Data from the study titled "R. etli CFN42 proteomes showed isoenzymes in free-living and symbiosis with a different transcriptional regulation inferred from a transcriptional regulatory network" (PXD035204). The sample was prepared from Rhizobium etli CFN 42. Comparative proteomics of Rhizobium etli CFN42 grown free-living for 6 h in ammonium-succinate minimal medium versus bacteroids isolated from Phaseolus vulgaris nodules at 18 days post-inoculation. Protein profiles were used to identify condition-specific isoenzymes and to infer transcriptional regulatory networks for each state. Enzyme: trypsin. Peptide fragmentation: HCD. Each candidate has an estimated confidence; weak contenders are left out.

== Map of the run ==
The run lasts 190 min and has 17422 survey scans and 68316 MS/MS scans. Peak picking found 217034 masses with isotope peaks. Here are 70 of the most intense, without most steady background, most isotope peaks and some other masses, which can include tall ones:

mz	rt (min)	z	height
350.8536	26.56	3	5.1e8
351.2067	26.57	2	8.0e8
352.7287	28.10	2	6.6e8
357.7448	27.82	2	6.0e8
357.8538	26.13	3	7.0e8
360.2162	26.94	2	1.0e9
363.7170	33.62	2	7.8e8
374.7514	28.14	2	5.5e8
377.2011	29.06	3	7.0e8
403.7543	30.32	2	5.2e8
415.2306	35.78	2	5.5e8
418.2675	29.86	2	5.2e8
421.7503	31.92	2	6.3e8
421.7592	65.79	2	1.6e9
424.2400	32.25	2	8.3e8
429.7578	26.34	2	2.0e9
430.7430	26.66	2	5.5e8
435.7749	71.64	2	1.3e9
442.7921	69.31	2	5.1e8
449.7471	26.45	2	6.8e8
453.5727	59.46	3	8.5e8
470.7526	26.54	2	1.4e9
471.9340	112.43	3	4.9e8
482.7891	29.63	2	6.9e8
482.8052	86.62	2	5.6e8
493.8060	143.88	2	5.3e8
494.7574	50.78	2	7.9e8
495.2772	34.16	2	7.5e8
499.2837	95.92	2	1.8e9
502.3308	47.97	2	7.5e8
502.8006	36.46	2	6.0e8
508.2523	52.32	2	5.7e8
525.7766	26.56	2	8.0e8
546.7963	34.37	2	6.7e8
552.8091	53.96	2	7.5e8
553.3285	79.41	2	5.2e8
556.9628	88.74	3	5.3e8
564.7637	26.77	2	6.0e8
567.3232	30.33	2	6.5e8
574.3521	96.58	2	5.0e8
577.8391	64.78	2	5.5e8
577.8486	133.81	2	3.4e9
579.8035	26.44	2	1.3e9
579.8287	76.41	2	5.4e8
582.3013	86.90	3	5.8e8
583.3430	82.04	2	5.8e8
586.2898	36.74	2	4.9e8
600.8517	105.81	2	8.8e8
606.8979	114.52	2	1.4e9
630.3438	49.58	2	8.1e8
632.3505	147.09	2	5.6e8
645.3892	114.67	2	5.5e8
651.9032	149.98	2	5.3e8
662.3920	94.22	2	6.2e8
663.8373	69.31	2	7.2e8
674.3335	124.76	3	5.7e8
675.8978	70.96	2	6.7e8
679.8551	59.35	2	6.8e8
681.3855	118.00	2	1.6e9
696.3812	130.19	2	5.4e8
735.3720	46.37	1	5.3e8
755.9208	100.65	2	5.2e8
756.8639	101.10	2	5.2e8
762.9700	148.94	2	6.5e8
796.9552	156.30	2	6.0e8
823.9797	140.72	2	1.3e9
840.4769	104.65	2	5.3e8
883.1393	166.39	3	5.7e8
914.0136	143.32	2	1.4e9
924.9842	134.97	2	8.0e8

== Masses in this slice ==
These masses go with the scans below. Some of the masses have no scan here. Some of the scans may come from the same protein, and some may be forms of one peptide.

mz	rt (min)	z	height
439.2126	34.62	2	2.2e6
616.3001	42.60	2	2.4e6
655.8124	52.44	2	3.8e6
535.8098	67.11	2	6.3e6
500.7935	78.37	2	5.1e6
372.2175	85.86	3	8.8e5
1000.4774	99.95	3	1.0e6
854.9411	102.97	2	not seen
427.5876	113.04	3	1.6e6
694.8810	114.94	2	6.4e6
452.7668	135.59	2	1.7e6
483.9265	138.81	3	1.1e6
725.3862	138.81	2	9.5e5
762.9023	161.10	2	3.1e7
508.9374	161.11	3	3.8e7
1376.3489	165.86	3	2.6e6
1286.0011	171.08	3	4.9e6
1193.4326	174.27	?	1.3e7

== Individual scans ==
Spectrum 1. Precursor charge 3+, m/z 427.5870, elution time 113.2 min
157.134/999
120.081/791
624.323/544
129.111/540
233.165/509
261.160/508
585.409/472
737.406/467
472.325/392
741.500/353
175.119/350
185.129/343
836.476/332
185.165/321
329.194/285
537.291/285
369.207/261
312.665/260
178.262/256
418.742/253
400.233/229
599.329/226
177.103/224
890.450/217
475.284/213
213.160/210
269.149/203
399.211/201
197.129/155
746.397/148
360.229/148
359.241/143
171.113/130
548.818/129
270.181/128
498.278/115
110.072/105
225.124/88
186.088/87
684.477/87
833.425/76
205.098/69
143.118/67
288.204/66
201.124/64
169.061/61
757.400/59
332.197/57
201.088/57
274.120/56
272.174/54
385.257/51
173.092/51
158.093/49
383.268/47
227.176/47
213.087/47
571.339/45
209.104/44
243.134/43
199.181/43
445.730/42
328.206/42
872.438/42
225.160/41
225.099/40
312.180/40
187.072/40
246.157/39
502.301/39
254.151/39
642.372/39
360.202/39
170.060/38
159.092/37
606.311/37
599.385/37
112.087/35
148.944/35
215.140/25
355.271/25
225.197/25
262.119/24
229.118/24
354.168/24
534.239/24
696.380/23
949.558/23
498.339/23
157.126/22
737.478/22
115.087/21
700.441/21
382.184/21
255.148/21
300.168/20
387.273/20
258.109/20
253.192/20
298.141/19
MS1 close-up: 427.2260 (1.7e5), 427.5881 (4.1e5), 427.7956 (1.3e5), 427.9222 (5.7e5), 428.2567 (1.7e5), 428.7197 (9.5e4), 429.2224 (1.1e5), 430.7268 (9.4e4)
Sequence: ALFLVLSHAPGR
Confidence in the match: confident
Peak identities: y1 +R = 175.119; y3 +PG = 329.194; y4 +A = 400.233; y5 +H = 537.291; y5^2 = 269.149; y6 +S = 624.323; y6^2 = 312.665; y7 +L = 737.406; y7^2 = 369.207; y8 +V = 836.476; y8^2 = 418.742; y9 +L = 949.558; y9^2 = 475.284; y10^2 +F = 548.818; b2 +AL = 185.129; b3 +F = 332.197; y1-NH3 = 158.093; y6-H2O = 606.311; y7-H2O^2 = 360.202; a2 = 157.134; internal-LV-CO = 185.165; internal-LS = 201.124; internal-HA = 209.104; internal-LV = 213.160; internal-SH = 225.099; internal-LF-CO = 233.165; internal-LF = 261.160; internal-FLV = 360.229; imm H = 110.072; imm R-NH3 = 112.087; imm F = 120.081

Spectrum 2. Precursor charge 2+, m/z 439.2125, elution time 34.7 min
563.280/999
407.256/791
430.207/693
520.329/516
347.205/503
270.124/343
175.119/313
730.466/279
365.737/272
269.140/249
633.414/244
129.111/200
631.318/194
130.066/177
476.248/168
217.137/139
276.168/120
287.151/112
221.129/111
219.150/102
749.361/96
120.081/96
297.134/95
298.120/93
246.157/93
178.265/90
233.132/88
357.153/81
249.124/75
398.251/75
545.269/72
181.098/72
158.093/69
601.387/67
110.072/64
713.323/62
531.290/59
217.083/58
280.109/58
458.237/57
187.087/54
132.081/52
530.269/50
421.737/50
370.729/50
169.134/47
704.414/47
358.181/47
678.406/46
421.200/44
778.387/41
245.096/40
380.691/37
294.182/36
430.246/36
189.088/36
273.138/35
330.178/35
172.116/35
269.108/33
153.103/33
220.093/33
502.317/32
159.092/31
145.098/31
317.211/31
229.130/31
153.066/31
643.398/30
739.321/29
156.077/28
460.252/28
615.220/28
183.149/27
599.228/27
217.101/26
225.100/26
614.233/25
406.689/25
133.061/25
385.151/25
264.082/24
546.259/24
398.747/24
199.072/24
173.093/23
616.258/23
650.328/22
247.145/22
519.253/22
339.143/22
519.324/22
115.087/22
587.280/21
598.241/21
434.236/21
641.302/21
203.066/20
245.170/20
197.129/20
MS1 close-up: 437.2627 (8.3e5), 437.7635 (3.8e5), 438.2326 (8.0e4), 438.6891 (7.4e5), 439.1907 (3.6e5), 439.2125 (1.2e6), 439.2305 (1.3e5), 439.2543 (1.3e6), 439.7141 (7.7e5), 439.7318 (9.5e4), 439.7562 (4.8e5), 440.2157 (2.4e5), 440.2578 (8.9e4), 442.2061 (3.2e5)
Sequence: QWSETAR
Confidence in the match: confident
Peak identities: y1 +R = 175.119; y2 +A = 246.157; y3 +T = 347.205; y4 +E = 476.248; y5 +S = 563.280; y6 +W = 749.361; y1-NH3 = 158.093; y2-NH3 = 229.130; y3-NH3 = 330.178; y4-H2O = 458.237; y5-H2O = 545.269; y5-NH3 = 546.259; y5-H2O^2 = 273.138; b2-H2O = 297.134; b2-NH3 = 298.120; b3-NH3 = 385.151; a2 = 287.151; precursor-H2O^2 = 430.207; imm W = 159.092

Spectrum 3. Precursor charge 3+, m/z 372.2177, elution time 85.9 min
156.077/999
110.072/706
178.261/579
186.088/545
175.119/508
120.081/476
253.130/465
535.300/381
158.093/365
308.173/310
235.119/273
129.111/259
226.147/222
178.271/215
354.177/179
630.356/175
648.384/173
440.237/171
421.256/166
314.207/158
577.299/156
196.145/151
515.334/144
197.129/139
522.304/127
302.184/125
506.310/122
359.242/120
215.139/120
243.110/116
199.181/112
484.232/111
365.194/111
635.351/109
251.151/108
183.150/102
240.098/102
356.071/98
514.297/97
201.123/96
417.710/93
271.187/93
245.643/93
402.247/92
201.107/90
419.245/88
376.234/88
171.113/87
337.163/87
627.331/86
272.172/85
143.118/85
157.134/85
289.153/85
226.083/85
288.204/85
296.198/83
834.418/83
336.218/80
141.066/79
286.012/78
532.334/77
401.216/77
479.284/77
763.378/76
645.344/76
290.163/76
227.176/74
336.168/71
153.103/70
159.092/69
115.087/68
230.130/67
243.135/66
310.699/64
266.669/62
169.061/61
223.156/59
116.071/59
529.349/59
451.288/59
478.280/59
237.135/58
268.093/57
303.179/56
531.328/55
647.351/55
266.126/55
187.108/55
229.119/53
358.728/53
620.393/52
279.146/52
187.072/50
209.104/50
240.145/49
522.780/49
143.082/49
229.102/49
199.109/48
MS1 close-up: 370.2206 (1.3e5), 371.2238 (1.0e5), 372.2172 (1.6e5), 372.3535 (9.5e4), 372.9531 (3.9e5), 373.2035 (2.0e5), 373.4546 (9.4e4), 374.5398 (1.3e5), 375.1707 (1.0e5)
Sequence: none found

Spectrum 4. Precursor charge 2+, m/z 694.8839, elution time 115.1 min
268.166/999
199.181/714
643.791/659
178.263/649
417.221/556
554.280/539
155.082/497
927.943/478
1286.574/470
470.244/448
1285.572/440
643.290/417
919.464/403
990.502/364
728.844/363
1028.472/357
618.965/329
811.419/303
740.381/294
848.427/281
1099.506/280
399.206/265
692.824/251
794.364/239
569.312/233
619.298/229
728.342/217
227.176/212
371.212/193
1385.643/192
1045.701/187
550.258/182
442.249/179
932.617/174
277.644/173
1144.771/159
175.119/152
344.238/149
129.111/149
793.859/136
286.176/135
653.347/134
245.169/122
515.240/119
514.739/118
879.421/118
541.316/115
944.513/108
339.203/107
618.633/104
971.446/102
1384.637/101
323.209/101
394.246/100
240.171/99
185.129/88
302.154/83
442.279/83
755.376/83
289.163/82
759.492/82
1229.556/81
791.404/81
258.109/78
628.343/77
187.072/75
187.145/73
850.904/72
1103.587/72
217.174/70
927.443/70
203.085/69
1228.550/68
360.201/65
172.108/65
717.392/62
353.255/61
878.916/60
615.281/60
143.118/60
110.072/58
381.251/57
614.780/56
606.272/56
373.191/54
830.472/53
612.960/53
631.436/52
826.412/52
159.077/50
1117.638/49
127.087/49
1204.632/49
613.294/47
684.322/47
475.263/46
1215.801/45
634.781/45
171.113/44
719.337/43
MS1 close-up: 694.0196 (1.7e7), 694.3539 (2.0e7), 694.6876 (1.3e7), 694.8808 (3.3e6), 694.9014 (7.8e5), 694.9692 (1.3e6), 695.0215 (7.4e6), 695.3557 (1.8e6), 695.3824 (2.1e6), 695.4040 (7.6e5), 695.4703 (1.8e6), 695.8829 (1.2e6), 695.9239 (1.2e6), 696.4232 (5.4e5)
Sequence: LATIAAGYADGLPR
Confidence in the match: confident
Peak identities: y1 +R = 175.119; y4 +GLP = 442.279; y6 +AD = 628.343; y7 +Y = 791.404; y8 +G = 848.427; y9 +A = 919.464; y10 +A = 990.502; y11 +I = 1103.587; y12 +T = 1204.632; b2 +LA = 185.129; b3 +T = 286.176; b3-H2O = 268.166; b4-H2O = 381.251
Probably co-isolated: IIPGLMAVGEAGC[Carbamidomethyl]ASVHGANR, charge 3, m/z 694.02; its peaks: b2 = 227.176; y2 = 289.163; y3 = 360.201; y4 = 417.221; y5 = 554.280; y6 = 653.347; y7 = 740.381; y8 = 811.419; y9 = 971.446; y10 = 1028.472; y11 = 1099.506; y12 = 1228.550; y13 = 1285.572; y14 = 1384.637

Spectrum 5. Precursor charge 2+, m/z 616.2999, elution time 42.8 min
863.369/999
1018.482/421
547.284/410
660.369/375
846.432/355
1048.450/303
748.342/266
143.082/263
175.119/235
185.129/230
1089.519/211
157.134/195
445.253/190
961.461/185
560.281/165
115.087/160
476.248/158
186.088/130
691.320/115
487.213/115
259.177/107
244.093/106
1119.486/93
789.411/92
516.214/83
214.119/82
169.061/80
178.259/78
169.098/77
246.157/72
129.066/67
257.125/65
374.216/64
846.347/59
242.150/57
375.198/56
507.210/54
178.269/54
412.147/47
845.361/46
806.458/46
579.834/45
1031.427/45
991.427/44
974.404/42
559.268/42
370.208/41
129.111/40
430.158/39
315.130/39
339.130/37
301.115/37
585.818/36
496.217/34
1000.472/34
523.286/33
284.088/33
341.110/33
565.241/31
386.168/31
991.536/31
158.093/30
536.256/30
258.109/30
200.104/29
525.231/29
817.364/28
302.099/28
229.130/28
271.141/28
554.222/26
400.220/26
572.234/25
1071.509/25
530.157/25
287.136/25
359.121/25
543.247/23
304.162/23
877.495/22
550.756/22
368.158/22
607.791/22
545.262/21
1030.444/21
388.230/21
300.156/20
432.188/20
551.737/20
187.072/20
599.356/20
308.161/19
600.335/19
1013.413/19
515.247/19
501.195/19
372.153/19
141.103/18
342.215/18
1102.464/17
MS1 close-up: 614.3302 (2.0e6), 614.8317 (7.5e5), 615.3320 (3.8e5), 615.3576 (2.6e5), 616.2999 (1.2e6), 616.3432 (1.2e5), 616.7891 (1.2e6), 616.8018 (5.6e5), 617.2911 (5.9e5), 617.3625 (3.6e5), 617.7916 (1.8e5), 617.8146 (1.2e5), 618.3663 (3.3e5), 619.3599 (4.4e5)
Sequence: AAAGDGEIATAER
Confidence in the match: confident
Peak identities: y1 +R = 175.119; y2 +E = 304.162; y3 +A = 375.198; y4 +T = 476.248; y5 +A = 547.284; y6 +I = 660.369; y7 +E = 789.411; y8 +G = 846.432; y9 +D = 961.461; y10 +G = 1018.482; y11 +A = 1089.519; y11^2 = 545.262; b2 +AA = 143.082; b3 +A = 214.119; b4 +G = 271.141; b5 +D = 386.168; b7 +GE = 572.234; y1-NH3 = 158.093; y2-NH3 = 287.136; y10-H2O = 1000.472; y11-H2O = 1071.509; y11-H2O^2 = 536.256; b5-H2O = 368.158; b7-H2O = 554.222; a2 = 115.087; precursor-NH3^2 = 607.791; internal-AAG = 200.104; internal-AGD = 244.093; internal-DGE-H2O = 284.088; internal-GEI = 300.156; internal-AGDG = 301.115; internal-DGE = 302.099; internal-AAGD = 315.130; internal-GDGE = 359.121

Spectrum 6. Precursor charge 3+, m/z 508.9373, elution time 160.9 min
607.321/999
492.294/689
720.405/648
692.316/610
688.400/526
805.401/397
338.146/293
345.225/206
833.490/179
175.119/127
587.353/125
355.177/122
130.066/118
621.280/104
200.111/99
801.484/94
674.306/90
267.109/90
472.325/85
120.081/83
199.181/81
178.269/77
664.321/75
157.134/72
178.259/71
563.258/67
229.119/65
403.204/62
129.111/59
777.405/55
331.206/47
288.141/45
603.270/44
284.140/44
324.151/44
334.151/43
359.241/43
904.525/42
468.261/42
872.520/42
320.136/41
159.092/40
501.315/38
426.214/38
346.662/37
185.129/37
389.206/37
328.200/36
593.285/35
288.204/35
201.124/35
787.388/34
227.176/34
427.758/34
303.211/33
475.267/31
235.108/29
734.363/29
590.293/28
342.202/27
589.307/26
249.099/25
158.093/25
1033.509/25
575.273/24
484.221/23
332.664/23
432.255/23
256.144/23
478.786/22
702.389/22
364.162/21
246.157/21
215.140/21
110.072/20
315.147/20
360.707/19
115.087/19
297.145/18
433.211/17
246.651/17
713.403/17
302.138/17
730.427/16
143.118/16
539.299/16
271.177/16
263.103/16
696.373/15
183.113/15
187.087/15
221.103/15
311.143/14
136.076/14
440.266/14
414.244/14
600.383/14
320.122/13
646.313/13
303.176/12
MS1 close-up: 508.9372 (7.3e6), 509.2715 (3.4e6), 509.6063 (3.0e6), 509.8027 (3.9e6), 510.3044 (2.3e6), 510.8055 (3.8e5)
Sequence: EHAPWALLDFGIR
Confidence in the match: confident
Peak identities: y1 +R = 175.119; y2 +I = 288.204; y3 +G = 345.225; y4 +F = 492.294; y4^2 = 246.651; y5 +D = 607.321; y6 +L = 720.405; y6^2 = 360.707; y7 +L = 833.490; y8 +A = 904.525; b2 +EH = 267.109; b3 +A = 338.146; b5 +PW = 621.280; b5^2 = 311.143; b6 +A = 692.316; b6^2 = 346.662; b7 +L = 805.401; b7^2 = 403.204; b9 +LD = 1033.509; y1-NH3 = 158.093; y2-NH3 = 271.177; y3-NH3 = 328.200; y4-NH3 = 475.267; y5-H2O = 589.307; y5-NH3 = 590.293; y6-H2O = 702.389; b2-H2O = 249.099; b3-H2O = 320.136; b5-H2O = 603.270; b5-H2O^2 = 302.138; b6-H2O = 674.306; b7-H2O = 787.388; a5 = 593.285; a6 = 664.321; a7 = 777.405; internal-AL-CO = 157.134; internal-AL = 185.129; internal-LL-CO = 199.181; internal-LD-CO = 201.124; internal-LL = 227.176; internal-LD = 229.119; internal-DF-CO = 235.108; internal-PW-CO = 256.144; internal-DF = 263.103; internal-PW = 284.140; internal-DFG = 320.122; internal-LLD = 342.202; internal-APW = 355.177; internal-APWA = 426.214; internal-LDFG = 433.211; internal-PWAL = 468.261; internal-PWALLD = 696.373; imm H = 110.072; imm F = 120.081; imm W = 159.092

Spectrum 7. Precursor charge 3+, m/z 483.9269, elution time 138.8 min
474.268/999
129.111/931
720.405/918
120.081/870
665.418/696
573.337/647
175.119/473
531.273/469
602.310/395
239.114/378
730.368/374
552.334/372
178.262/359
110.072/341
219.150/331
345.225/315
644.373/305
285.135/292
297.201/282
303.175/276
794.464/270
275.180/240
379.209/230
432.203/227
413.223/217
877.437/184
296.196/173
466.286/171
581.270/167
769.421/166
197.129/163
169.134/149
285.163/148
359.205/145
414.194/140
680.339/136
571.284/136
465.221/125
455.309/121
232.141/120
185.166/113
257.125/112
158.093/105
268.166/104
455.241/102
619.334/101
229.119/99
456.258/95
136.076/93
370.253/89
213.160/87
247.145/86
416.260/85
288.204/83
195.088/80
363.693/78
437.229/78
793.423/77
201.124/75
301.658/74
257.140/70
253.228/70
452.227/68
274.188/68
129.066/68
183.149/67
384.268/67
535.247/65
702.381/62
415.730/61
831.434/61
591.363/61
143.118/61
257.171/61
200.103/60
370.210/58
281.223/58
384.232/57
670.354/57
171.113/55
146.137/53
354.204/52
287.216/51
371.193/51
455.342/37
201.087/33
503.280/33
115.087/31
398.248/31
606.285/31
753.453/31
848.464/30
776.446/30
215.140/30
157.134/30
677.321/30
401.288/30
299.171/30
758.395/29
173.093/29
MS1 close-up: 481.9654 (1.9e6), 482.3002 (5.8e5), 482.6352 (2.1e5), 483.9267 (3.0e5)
Sequence: HFFVAQFVEAVR
Confidence in the match: confident
Peak identities: y1 +R = 175.119; y2 +V = 274.188; y3 +A = 345.225; y4 +E = 474.268; y5 +V = 573.337; y6 +F = 720.405; y7 +Q = 848.464; b2 +HF = 285.135; b3 +F = 432.203; b4 +V = 531.273; b5 +A = 602.310; b5^2 = 301.658; b6 +Q = 730.368; b7 +F = 877.437; y1-NH3 = 158.093; y4-H2O = 456.258; y7-NH3 = 831.434; y7-H2O^2 = 415.730; b3-H2O = 414.194; a2 = 257.140; a4 = 503.280; internal-VA-CO = 143.118; internal-VA = 171.113; internal-EA-CO = 173.093; internal-AQ = 200.103; internal-EA = 201.087; internal-VE-CO = 201.124; internal-FV-CO = 219.150; internal-VE = 229.119; internal-FV = 247.145; internal-VAQ = 299.171; imm H = 110.072; imm F = 120.081

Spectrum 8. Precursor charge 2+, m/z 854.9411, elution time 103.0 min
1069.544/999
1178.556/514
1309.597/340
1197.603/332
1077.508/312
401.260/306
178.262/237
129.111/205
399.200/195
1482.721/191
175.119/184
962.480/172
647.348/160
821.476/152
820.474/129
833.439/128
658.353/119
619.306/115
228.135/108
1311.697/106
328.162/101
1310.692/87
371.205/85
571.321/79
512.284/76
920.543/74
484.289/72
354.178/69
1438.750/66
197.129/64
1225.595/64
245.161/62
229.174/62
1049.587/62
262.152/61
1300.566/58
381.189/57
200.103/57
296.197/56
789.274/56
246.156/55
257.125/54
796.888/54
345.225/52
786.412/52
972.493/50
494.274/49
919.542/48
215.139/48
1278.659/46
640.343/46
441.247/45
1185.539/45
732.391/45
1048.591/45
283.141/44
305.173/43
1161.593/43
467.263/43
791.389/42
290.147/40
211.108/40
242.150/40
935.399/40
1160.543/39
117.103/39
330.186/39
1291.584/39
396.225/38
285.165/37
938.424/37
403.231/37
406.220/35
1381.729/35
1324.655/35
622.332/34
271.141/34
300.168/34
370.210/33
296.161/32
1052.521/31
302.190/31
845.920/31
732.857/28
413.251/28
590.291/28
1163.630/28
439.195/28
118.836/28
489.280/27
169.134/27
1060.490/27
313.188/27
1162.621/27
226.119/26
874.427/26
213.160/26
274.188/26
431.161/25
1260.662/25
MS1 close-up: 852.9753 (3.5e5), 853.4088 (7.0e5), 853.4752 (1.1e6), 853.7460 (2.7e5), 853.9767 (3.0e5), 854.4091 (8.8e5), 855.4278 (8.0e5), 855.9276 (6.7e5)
Sequence: AAGAGAIQPWQSPEAVR
Confidence in the match: confident
Peak identities: y1 +R = 175.119; y2 +V = 274.188; y3 +A = 345.225; y5 +PE = 571.321; y6 +S = 658.353; y7 +Q = 786.412; y8 +W = 972.493; y9 +P = 1069.544; y10 +Q = 1197.603; y11 +I = 1310.692; y12 +A = 1381.729; y13 +G = 1438.750; b3 +AAG = 200.103; b4 +A = 271.141; b5 +G = 328.162; b6 +A = 399.200; b7 +I = 512.284; b8 +Q = 640.343; y9-NH3 = 1052.521; b6-H2O = 381.189; b7-H2O = 494.274; b8-H2O = 622.332; a5 = 300.168; a6 = 371.205; a7 = 484.289; internal-GAI = 242.150; internal-AGAG = 257.125; internal-AIQ = 313.188; internal-GAIQ = 370.210; y11 isotope = 1311.697

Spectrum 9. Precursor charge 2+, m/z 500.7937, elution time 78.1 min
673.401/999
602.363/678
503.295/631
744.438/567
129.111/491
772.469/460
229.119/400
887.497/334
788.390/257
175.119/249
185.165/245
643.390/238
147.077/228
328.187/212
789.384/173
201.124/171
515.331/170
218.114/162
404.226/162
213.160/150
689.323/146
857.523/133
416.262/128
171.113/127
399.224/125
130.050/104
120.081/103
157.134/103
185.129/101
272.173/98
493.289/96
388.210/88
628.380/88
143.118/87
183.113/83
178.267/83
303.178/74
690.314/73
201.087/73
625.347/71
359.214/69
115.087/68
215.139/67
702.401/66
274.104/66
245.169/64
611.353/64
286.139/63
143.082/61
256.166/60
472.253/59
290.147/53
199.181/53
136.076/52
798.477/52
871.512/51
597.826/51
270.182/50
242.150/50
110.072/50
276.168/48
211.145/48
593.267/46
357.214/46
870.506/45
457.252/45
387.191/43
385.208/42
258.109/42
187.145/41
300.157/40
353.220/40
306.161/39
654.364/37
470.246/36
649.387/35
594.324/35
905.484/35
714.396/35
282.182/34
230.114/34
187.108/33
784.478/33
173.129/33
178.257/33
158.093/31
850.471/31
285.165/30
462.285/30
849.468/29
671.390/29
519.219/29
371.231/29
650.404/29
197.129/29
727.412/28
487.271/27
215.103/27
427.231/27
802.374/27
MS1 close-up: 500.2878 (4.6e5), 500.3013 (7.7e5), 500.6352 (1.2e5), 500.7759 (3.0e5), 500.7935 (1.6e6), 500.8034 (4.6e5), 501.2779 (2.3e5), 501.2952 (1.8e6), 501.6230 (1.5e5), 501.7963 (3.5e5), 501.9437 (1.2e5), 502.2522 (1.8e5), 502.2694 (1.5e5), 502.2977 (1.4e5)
Sequence: LDVAVVQTR
Confidence in the match: confident
Peak identities: y1 +R = 175.119; y2 +T = 276.168; y3 +Q = 404.226; y4 +V = 503.295; y5 +V = 602.363; y6 +A = 673.401; y7 +V = 772.469; y8 +D = 887.497; b2 +LD = 229.119; b3 +V = 328.187; b4 +A = 399.224; y1-NH3 = 158.093; a2 = 201.124; a4 = 371.231; internal-VAV = 270.182; internal-DVA = 286.139; internal-DVAV = 385.208
Probably co-isolated: AAITQVLQR, charge 2, m/z 500.30; its peaks: b2 = 143.082; b3 = 256.166; y2 = 303.178; b4 = 357.214; y3 = 416.262; y4 = 515.331; y5 = 643.390; y6 = 744.438; y7 = 857.523

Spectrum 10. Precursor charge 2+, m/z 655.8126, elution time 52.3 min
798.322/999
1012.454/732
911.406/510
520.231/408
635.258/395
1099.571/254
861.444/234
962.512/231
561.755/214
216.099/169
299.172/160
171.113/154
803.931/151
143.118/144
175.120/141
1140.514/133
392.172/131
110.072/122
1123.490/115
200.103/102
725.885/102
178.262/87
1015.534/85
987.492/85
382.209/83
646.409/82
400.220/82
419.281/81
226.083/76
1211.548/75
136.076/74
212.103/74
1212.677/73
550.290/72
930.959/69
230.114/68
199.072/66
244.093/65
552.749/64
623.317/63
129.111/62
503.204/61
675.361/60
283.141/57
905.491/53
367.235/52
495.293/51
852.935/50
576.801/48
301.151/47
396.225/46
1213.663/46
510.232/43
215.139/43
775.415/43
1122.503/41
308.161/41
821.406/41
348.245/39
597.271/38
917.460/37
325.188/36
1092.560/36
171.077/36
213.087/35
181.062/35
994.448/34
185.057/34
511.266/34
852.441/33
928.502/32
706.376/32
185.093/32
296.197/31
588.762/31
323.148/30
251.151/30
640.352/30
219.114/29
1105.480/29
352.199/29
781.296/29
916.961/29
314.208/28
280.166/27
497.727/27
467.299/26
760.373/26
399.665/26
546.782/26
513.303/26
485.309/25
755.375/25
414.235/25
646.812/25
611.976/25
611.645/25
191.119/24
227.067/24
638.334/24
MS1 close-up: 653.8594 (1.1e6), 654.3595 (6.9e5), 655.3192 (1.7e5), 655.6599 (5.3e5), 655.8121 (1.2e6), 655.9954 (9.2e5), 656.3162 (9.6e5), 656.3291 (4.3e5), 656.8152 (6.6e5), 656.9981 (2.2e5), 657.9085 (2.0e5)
Sequence: VAQTLYDQGC[Carbamidomethyl]R
Confidence in the match: confident
Peak identities: y1 +R = 175.120; y3 +GC[Carbamidomethyl] = 392.172; y4 +Q = 520.231; y5 +D = 635.258; y6 +Y = 798.322; y6^2 = 399.665; y7 +L = 911.406; y8 +T = 1012.454; y9 +Q = 1140.514; y10 +A = 1211.548; b2 +VA = 171.113; b3 +Q = 299.172; b4 +T = 400.220; b5 +L = 513.303; y4-NH3 = 503.204; y6-NH3 = 781.296; y8-H2O = 994.448; y8-H2O^2 = 497.727; y9-H2O = 1122.503; y9-NH3 = 1123.490; y9-H2O^2 = 561.755; y10-H2O^2 = 597.271; b4-H2O = 382.209; b5-H2O = 495.293; a2 = 143.118; a5 = 485.309; precursor-H2O^2 = 646.812; internal-AQ = 200.103; internal-QT-H2O = 212.103; internal-TL = 215.139; internal-DQ-CO = 216.099; internal-QT = 230.114; internal-DQ = 244.093; internal-AQT-H2O = 283.141; internal-AQT = 301.151; internal-AQTL = 414.235; imm Y = 136.076

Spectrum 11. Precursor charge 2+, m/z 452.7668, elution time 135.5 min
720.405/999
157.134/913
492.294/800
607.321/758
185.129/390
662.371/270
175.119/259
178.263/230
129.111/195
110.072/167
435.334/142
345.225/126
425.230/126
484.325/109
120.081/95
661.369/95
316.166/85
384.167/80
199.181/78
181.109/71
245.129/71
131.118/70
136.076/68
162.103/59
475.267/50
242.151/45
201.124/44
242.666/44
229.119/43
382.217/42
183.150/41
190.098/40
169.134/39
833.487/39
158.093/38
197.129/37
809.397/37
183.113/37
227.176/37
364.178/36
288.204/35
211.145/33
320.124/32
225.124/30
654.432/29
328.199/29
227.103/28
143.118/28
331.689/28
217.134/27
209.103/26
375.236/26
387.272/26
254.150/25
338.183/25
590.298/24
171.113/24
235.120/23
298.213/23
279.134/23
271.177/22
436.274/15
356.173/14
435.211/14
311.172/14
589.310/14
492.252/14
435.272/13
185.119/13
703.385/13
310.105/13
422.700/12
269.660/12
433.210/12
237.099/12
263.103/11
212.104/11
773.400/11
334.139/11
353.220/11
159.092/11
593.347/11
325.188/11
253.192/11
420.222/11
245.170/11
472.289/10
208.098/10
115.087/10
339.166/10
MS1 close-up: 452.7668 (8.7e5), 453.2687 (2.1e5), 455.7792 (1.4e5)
Against scan 6, this peptide measures about 620.27 Da lighter. The peaks in common include that scan's y1, y2, y3, y4, y5, y6 and y7. Moved by the same mass: scan 6's b7 to 185.129 (b2 here).
Sequence: ALLDFGIR
Confidence in the match: confident
Peak identities: y1 +R = 175.119; y2 +I = 288.204; y3 +G = 345.225; y4 +F = 492.294; y5 +D = 607.321; y6 +L = 720.405; y7 +L = 833.487; b2 +AL = 185.129; b3 +L = 298.213; y1-NH3 = 158.093; y2-NH3 = 271.177; y3-NH3 = 328.199; y4-NH3 = 475.267; y5-H2O = 589.310; y5-NH3 = 590.298; y6-NH3 = 703.385; a2 = 157.134; internal-GI-CO = 143.118; internal-GI = 171.113; internal-LL-CO = 199.181; internal-LD-CO = 201.124; internal-LL = 227.176; internal-LD = 229.119; internal-DF = 263.103; internal-DFG = 320.124; internal-LDFG = 433.210; imm F = 120.081

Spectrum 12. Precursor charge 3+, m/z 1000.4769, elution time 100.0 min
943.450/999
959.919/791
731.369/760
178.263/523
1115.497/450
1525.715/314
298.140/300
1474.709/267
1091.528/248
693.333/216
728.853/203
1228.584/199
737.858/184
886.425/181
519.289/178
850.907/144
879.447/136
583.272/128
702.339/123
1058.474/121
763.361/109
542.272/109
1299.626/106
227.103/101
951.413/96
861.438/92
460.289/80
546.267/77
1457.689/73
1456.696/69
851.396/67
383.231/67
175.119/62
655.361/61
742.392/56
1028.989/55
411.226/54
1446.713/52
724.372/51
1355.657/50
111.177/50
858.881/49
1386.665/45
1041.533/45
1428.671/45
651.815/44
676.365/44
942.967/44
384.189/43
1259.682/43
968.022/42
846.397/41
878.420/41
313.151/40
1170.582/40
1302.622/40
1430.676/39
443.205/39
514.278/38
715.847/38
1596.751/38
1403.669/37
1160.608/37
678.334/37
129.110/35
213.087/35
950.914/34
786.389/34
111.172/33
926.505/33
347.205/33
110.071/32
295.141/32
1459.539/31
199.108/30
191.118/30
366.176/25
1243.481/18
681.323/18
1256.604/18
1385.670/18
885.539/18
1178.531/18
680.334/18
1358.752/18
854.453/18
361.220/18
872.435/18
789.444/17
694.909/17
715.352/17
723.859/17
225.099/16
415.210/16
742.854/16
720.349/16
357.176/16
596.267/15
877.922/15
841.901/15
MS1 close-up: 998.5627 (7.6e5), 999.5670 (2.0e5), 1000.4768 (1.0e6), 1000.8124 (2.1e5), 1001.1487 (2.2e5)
Sequence: FASHVLSHPDPNTAPEAIGDPDPDSAVSR
Confidence in the match: confident
Peak identities: y1 +R = 175.119; y3 +VS = 361.220; y5 +SA = 519.289; y7 +PD = 731.369; y8 +D = 846.397; y9 +P = 943.450; y10 +D = 1058.474; y11 +G = 1115.497; y12 +I = 1228.584; y13 +A = 1299.626; y14 +E = 1428.671; y15 +P = 1525.715; y15^2 = 763.361; y16 +A = 1596.751; b4 = 443.205; b5 +V = 542.272; b6 +L = 655.361; b7 +S = 742.392; b8 +H = 879.447; b10 +PD = 1091.528; b10^2 = 546.267; b12 +PN = 1302.622; b12^2 = 651.815; b13 +T = 1403.669; b13^2 = 702.339; b14 +A = 1474.709; b14^2 = 737.858; b15^2 +P = 786.389; b16^2 +E = 850.907; b17^2 +A = 886.425; b18^2 +I = 942.967; b20^2 +GD = 1028.989; b7-H2O = 724.372; b8-H2O = 861.438; b13-H2O = 1385.670; b13-H2O^2 = 693.333; b14-H2O = 1456.696; b14-NH3 = 1457.689; b14-H2O^2 = 728.853; b16-H2O^2 = 841.901; a2 = 191.118; a4 = 415.210; a5 = 514.278; a14 = 1446.713; internal-PE-CO = 199.108; internal-PD = 213.087; internal-SH = 225.099; internal-PE = 227.103; internal-PNT-H2O = 295.141; internal-APE = 298.140; internal-PNT = 313.151; internal-AIGD = 357.176; internal-PNTA = 384.189; internal-PEAI = 411.226; internal-PEAIGD = 583.272; internal-PDPNTA = 596.267; imm H = 110.071

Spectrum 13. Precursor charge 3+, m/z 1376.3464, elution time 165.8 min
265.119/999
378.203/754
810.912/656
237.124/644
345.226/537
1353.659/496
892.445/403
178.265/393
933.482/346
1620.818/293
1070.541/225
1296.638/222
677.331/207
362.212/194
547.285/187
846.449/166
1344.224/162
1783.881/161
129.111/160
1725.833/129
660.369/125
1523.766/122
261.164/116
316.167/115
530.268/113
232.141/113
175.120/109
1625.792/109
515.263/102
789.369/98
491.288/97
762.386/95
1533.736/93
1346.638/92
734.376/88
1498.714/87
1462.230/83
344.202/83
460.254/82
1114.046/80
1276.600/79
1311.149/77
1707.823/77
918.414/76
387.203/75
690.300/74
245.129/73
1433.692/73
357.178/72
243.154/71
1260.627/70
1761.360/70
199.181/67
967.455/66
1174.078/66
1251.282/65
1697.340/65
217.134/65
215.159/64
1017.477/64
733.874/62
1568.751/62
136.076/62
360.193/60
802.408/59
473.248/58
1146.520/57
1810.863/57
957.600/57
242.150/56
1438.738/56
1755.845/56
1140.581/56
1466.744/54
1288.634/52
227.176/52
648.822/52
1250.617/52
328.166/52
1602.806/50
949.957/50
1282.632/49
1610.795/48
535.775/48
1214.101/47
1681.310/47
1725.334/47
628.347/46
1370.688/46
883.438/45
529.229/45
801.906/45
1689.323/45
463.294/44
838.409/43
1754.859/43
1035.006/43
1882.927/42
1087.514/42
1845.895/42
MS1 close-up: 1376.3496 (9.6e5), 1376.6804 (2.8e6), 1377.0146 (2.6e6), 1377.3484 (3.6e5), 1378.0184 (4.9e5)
Sequence: unidentified

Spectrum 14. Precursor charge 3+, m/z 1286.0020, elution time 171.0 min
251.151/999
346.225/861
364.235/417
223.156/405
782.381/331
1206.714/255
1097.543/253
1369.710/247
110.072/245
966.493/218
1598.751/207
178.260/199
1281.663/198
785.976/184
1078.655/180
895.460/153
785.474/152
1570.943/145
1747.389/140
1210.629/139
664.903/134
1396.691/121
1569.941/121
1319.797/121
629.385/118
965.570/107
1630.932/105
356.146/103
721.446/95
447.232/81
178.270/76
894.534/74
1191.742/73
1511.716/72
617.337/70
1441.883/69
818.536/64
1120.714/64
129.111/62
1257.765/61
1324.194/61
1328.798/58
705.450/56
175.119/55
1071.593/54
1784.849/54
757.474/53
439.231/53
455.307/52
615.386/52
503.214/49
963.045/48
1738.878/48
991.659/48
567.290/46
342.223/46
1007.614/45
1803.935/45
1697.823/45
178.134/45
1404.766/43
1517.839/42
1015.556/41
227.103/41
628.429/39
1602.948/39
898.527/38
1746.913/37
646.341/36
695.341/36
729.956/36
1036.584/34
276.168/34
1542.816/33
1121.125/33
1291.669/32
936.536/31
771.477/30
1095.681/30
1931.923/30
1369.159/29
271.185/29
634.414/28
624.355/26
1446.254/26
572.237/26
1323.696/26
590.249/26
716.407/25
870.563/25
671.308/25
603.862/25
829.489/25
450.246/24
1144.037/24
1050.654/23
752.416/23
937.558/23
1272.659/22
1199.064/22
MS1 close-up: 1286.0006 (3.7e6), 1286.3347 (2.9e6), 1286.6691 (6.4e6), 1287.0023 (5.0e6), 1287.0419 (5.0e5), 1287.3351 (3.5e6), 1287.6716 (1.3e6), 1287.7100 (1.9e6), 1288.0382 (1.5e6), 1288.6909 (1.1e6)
Sequence: unknown

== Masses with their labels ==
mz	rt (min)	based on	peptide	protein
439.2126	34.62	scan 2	QWSETAR	dadX
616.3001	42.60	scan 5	AAAGDGEIATAER	holB
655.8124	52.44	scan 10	VAQTLYDQGC[Carbamidomethyl]R	dadX
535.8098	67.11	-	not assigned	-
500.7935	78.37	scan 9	LDVAVVQTR	dadX
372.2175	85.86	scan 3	not assigned	-
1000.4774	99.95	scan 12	FASHVLSHPDPNTAPEAIGDPDPDSAVSR	holB
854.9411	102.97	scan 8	AAGAGAIQPWQSPEAVR	Aminoglycoside phosphotransferase protein (Antibiotic resistance protein) (Q2KAM5)
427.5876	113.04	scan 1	ALFLVLSHAPGR	holB
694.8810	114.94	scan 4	LATIAAGYADGLPR	dadX
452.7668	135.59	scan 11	ALLDFGIR	leuD
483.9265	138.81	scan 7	HFFVAQFVEAVR	dadX
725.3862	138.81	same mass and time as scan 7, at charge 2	HFFVAQFVEAVR	dadX
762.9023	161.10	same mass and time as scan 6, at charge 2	EHAPWALLDFGIR	leuD
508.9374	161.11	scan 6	EHAPWALLDFGIR	leuD
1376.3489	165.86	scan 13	not assigned	-
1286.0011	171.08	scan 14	not assigned	-
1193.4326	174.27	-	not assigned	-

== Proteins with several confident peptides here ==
- Scans 1, 5 and 12: 3 peptides of DNA polymerase III delta prime subunit protein (holB, Q2K894). These scans cover residues 61-89, 168-179 and 291-303 of its 341 residues.
- Scans 2, 4, 7, 9 and 10: 5 peptides of Alanine racemase (dadX, Q2JYK9). These scans cover residues 62-84, 126-132, 254-262 and 284-297 of its 377 residues.
- Scans 6 and 11: 2 peptides of 3-isopropylmalate dehydratase small subunit (leuD, Q2K2V2). These scans cover residues 84-96 of its 202 residues.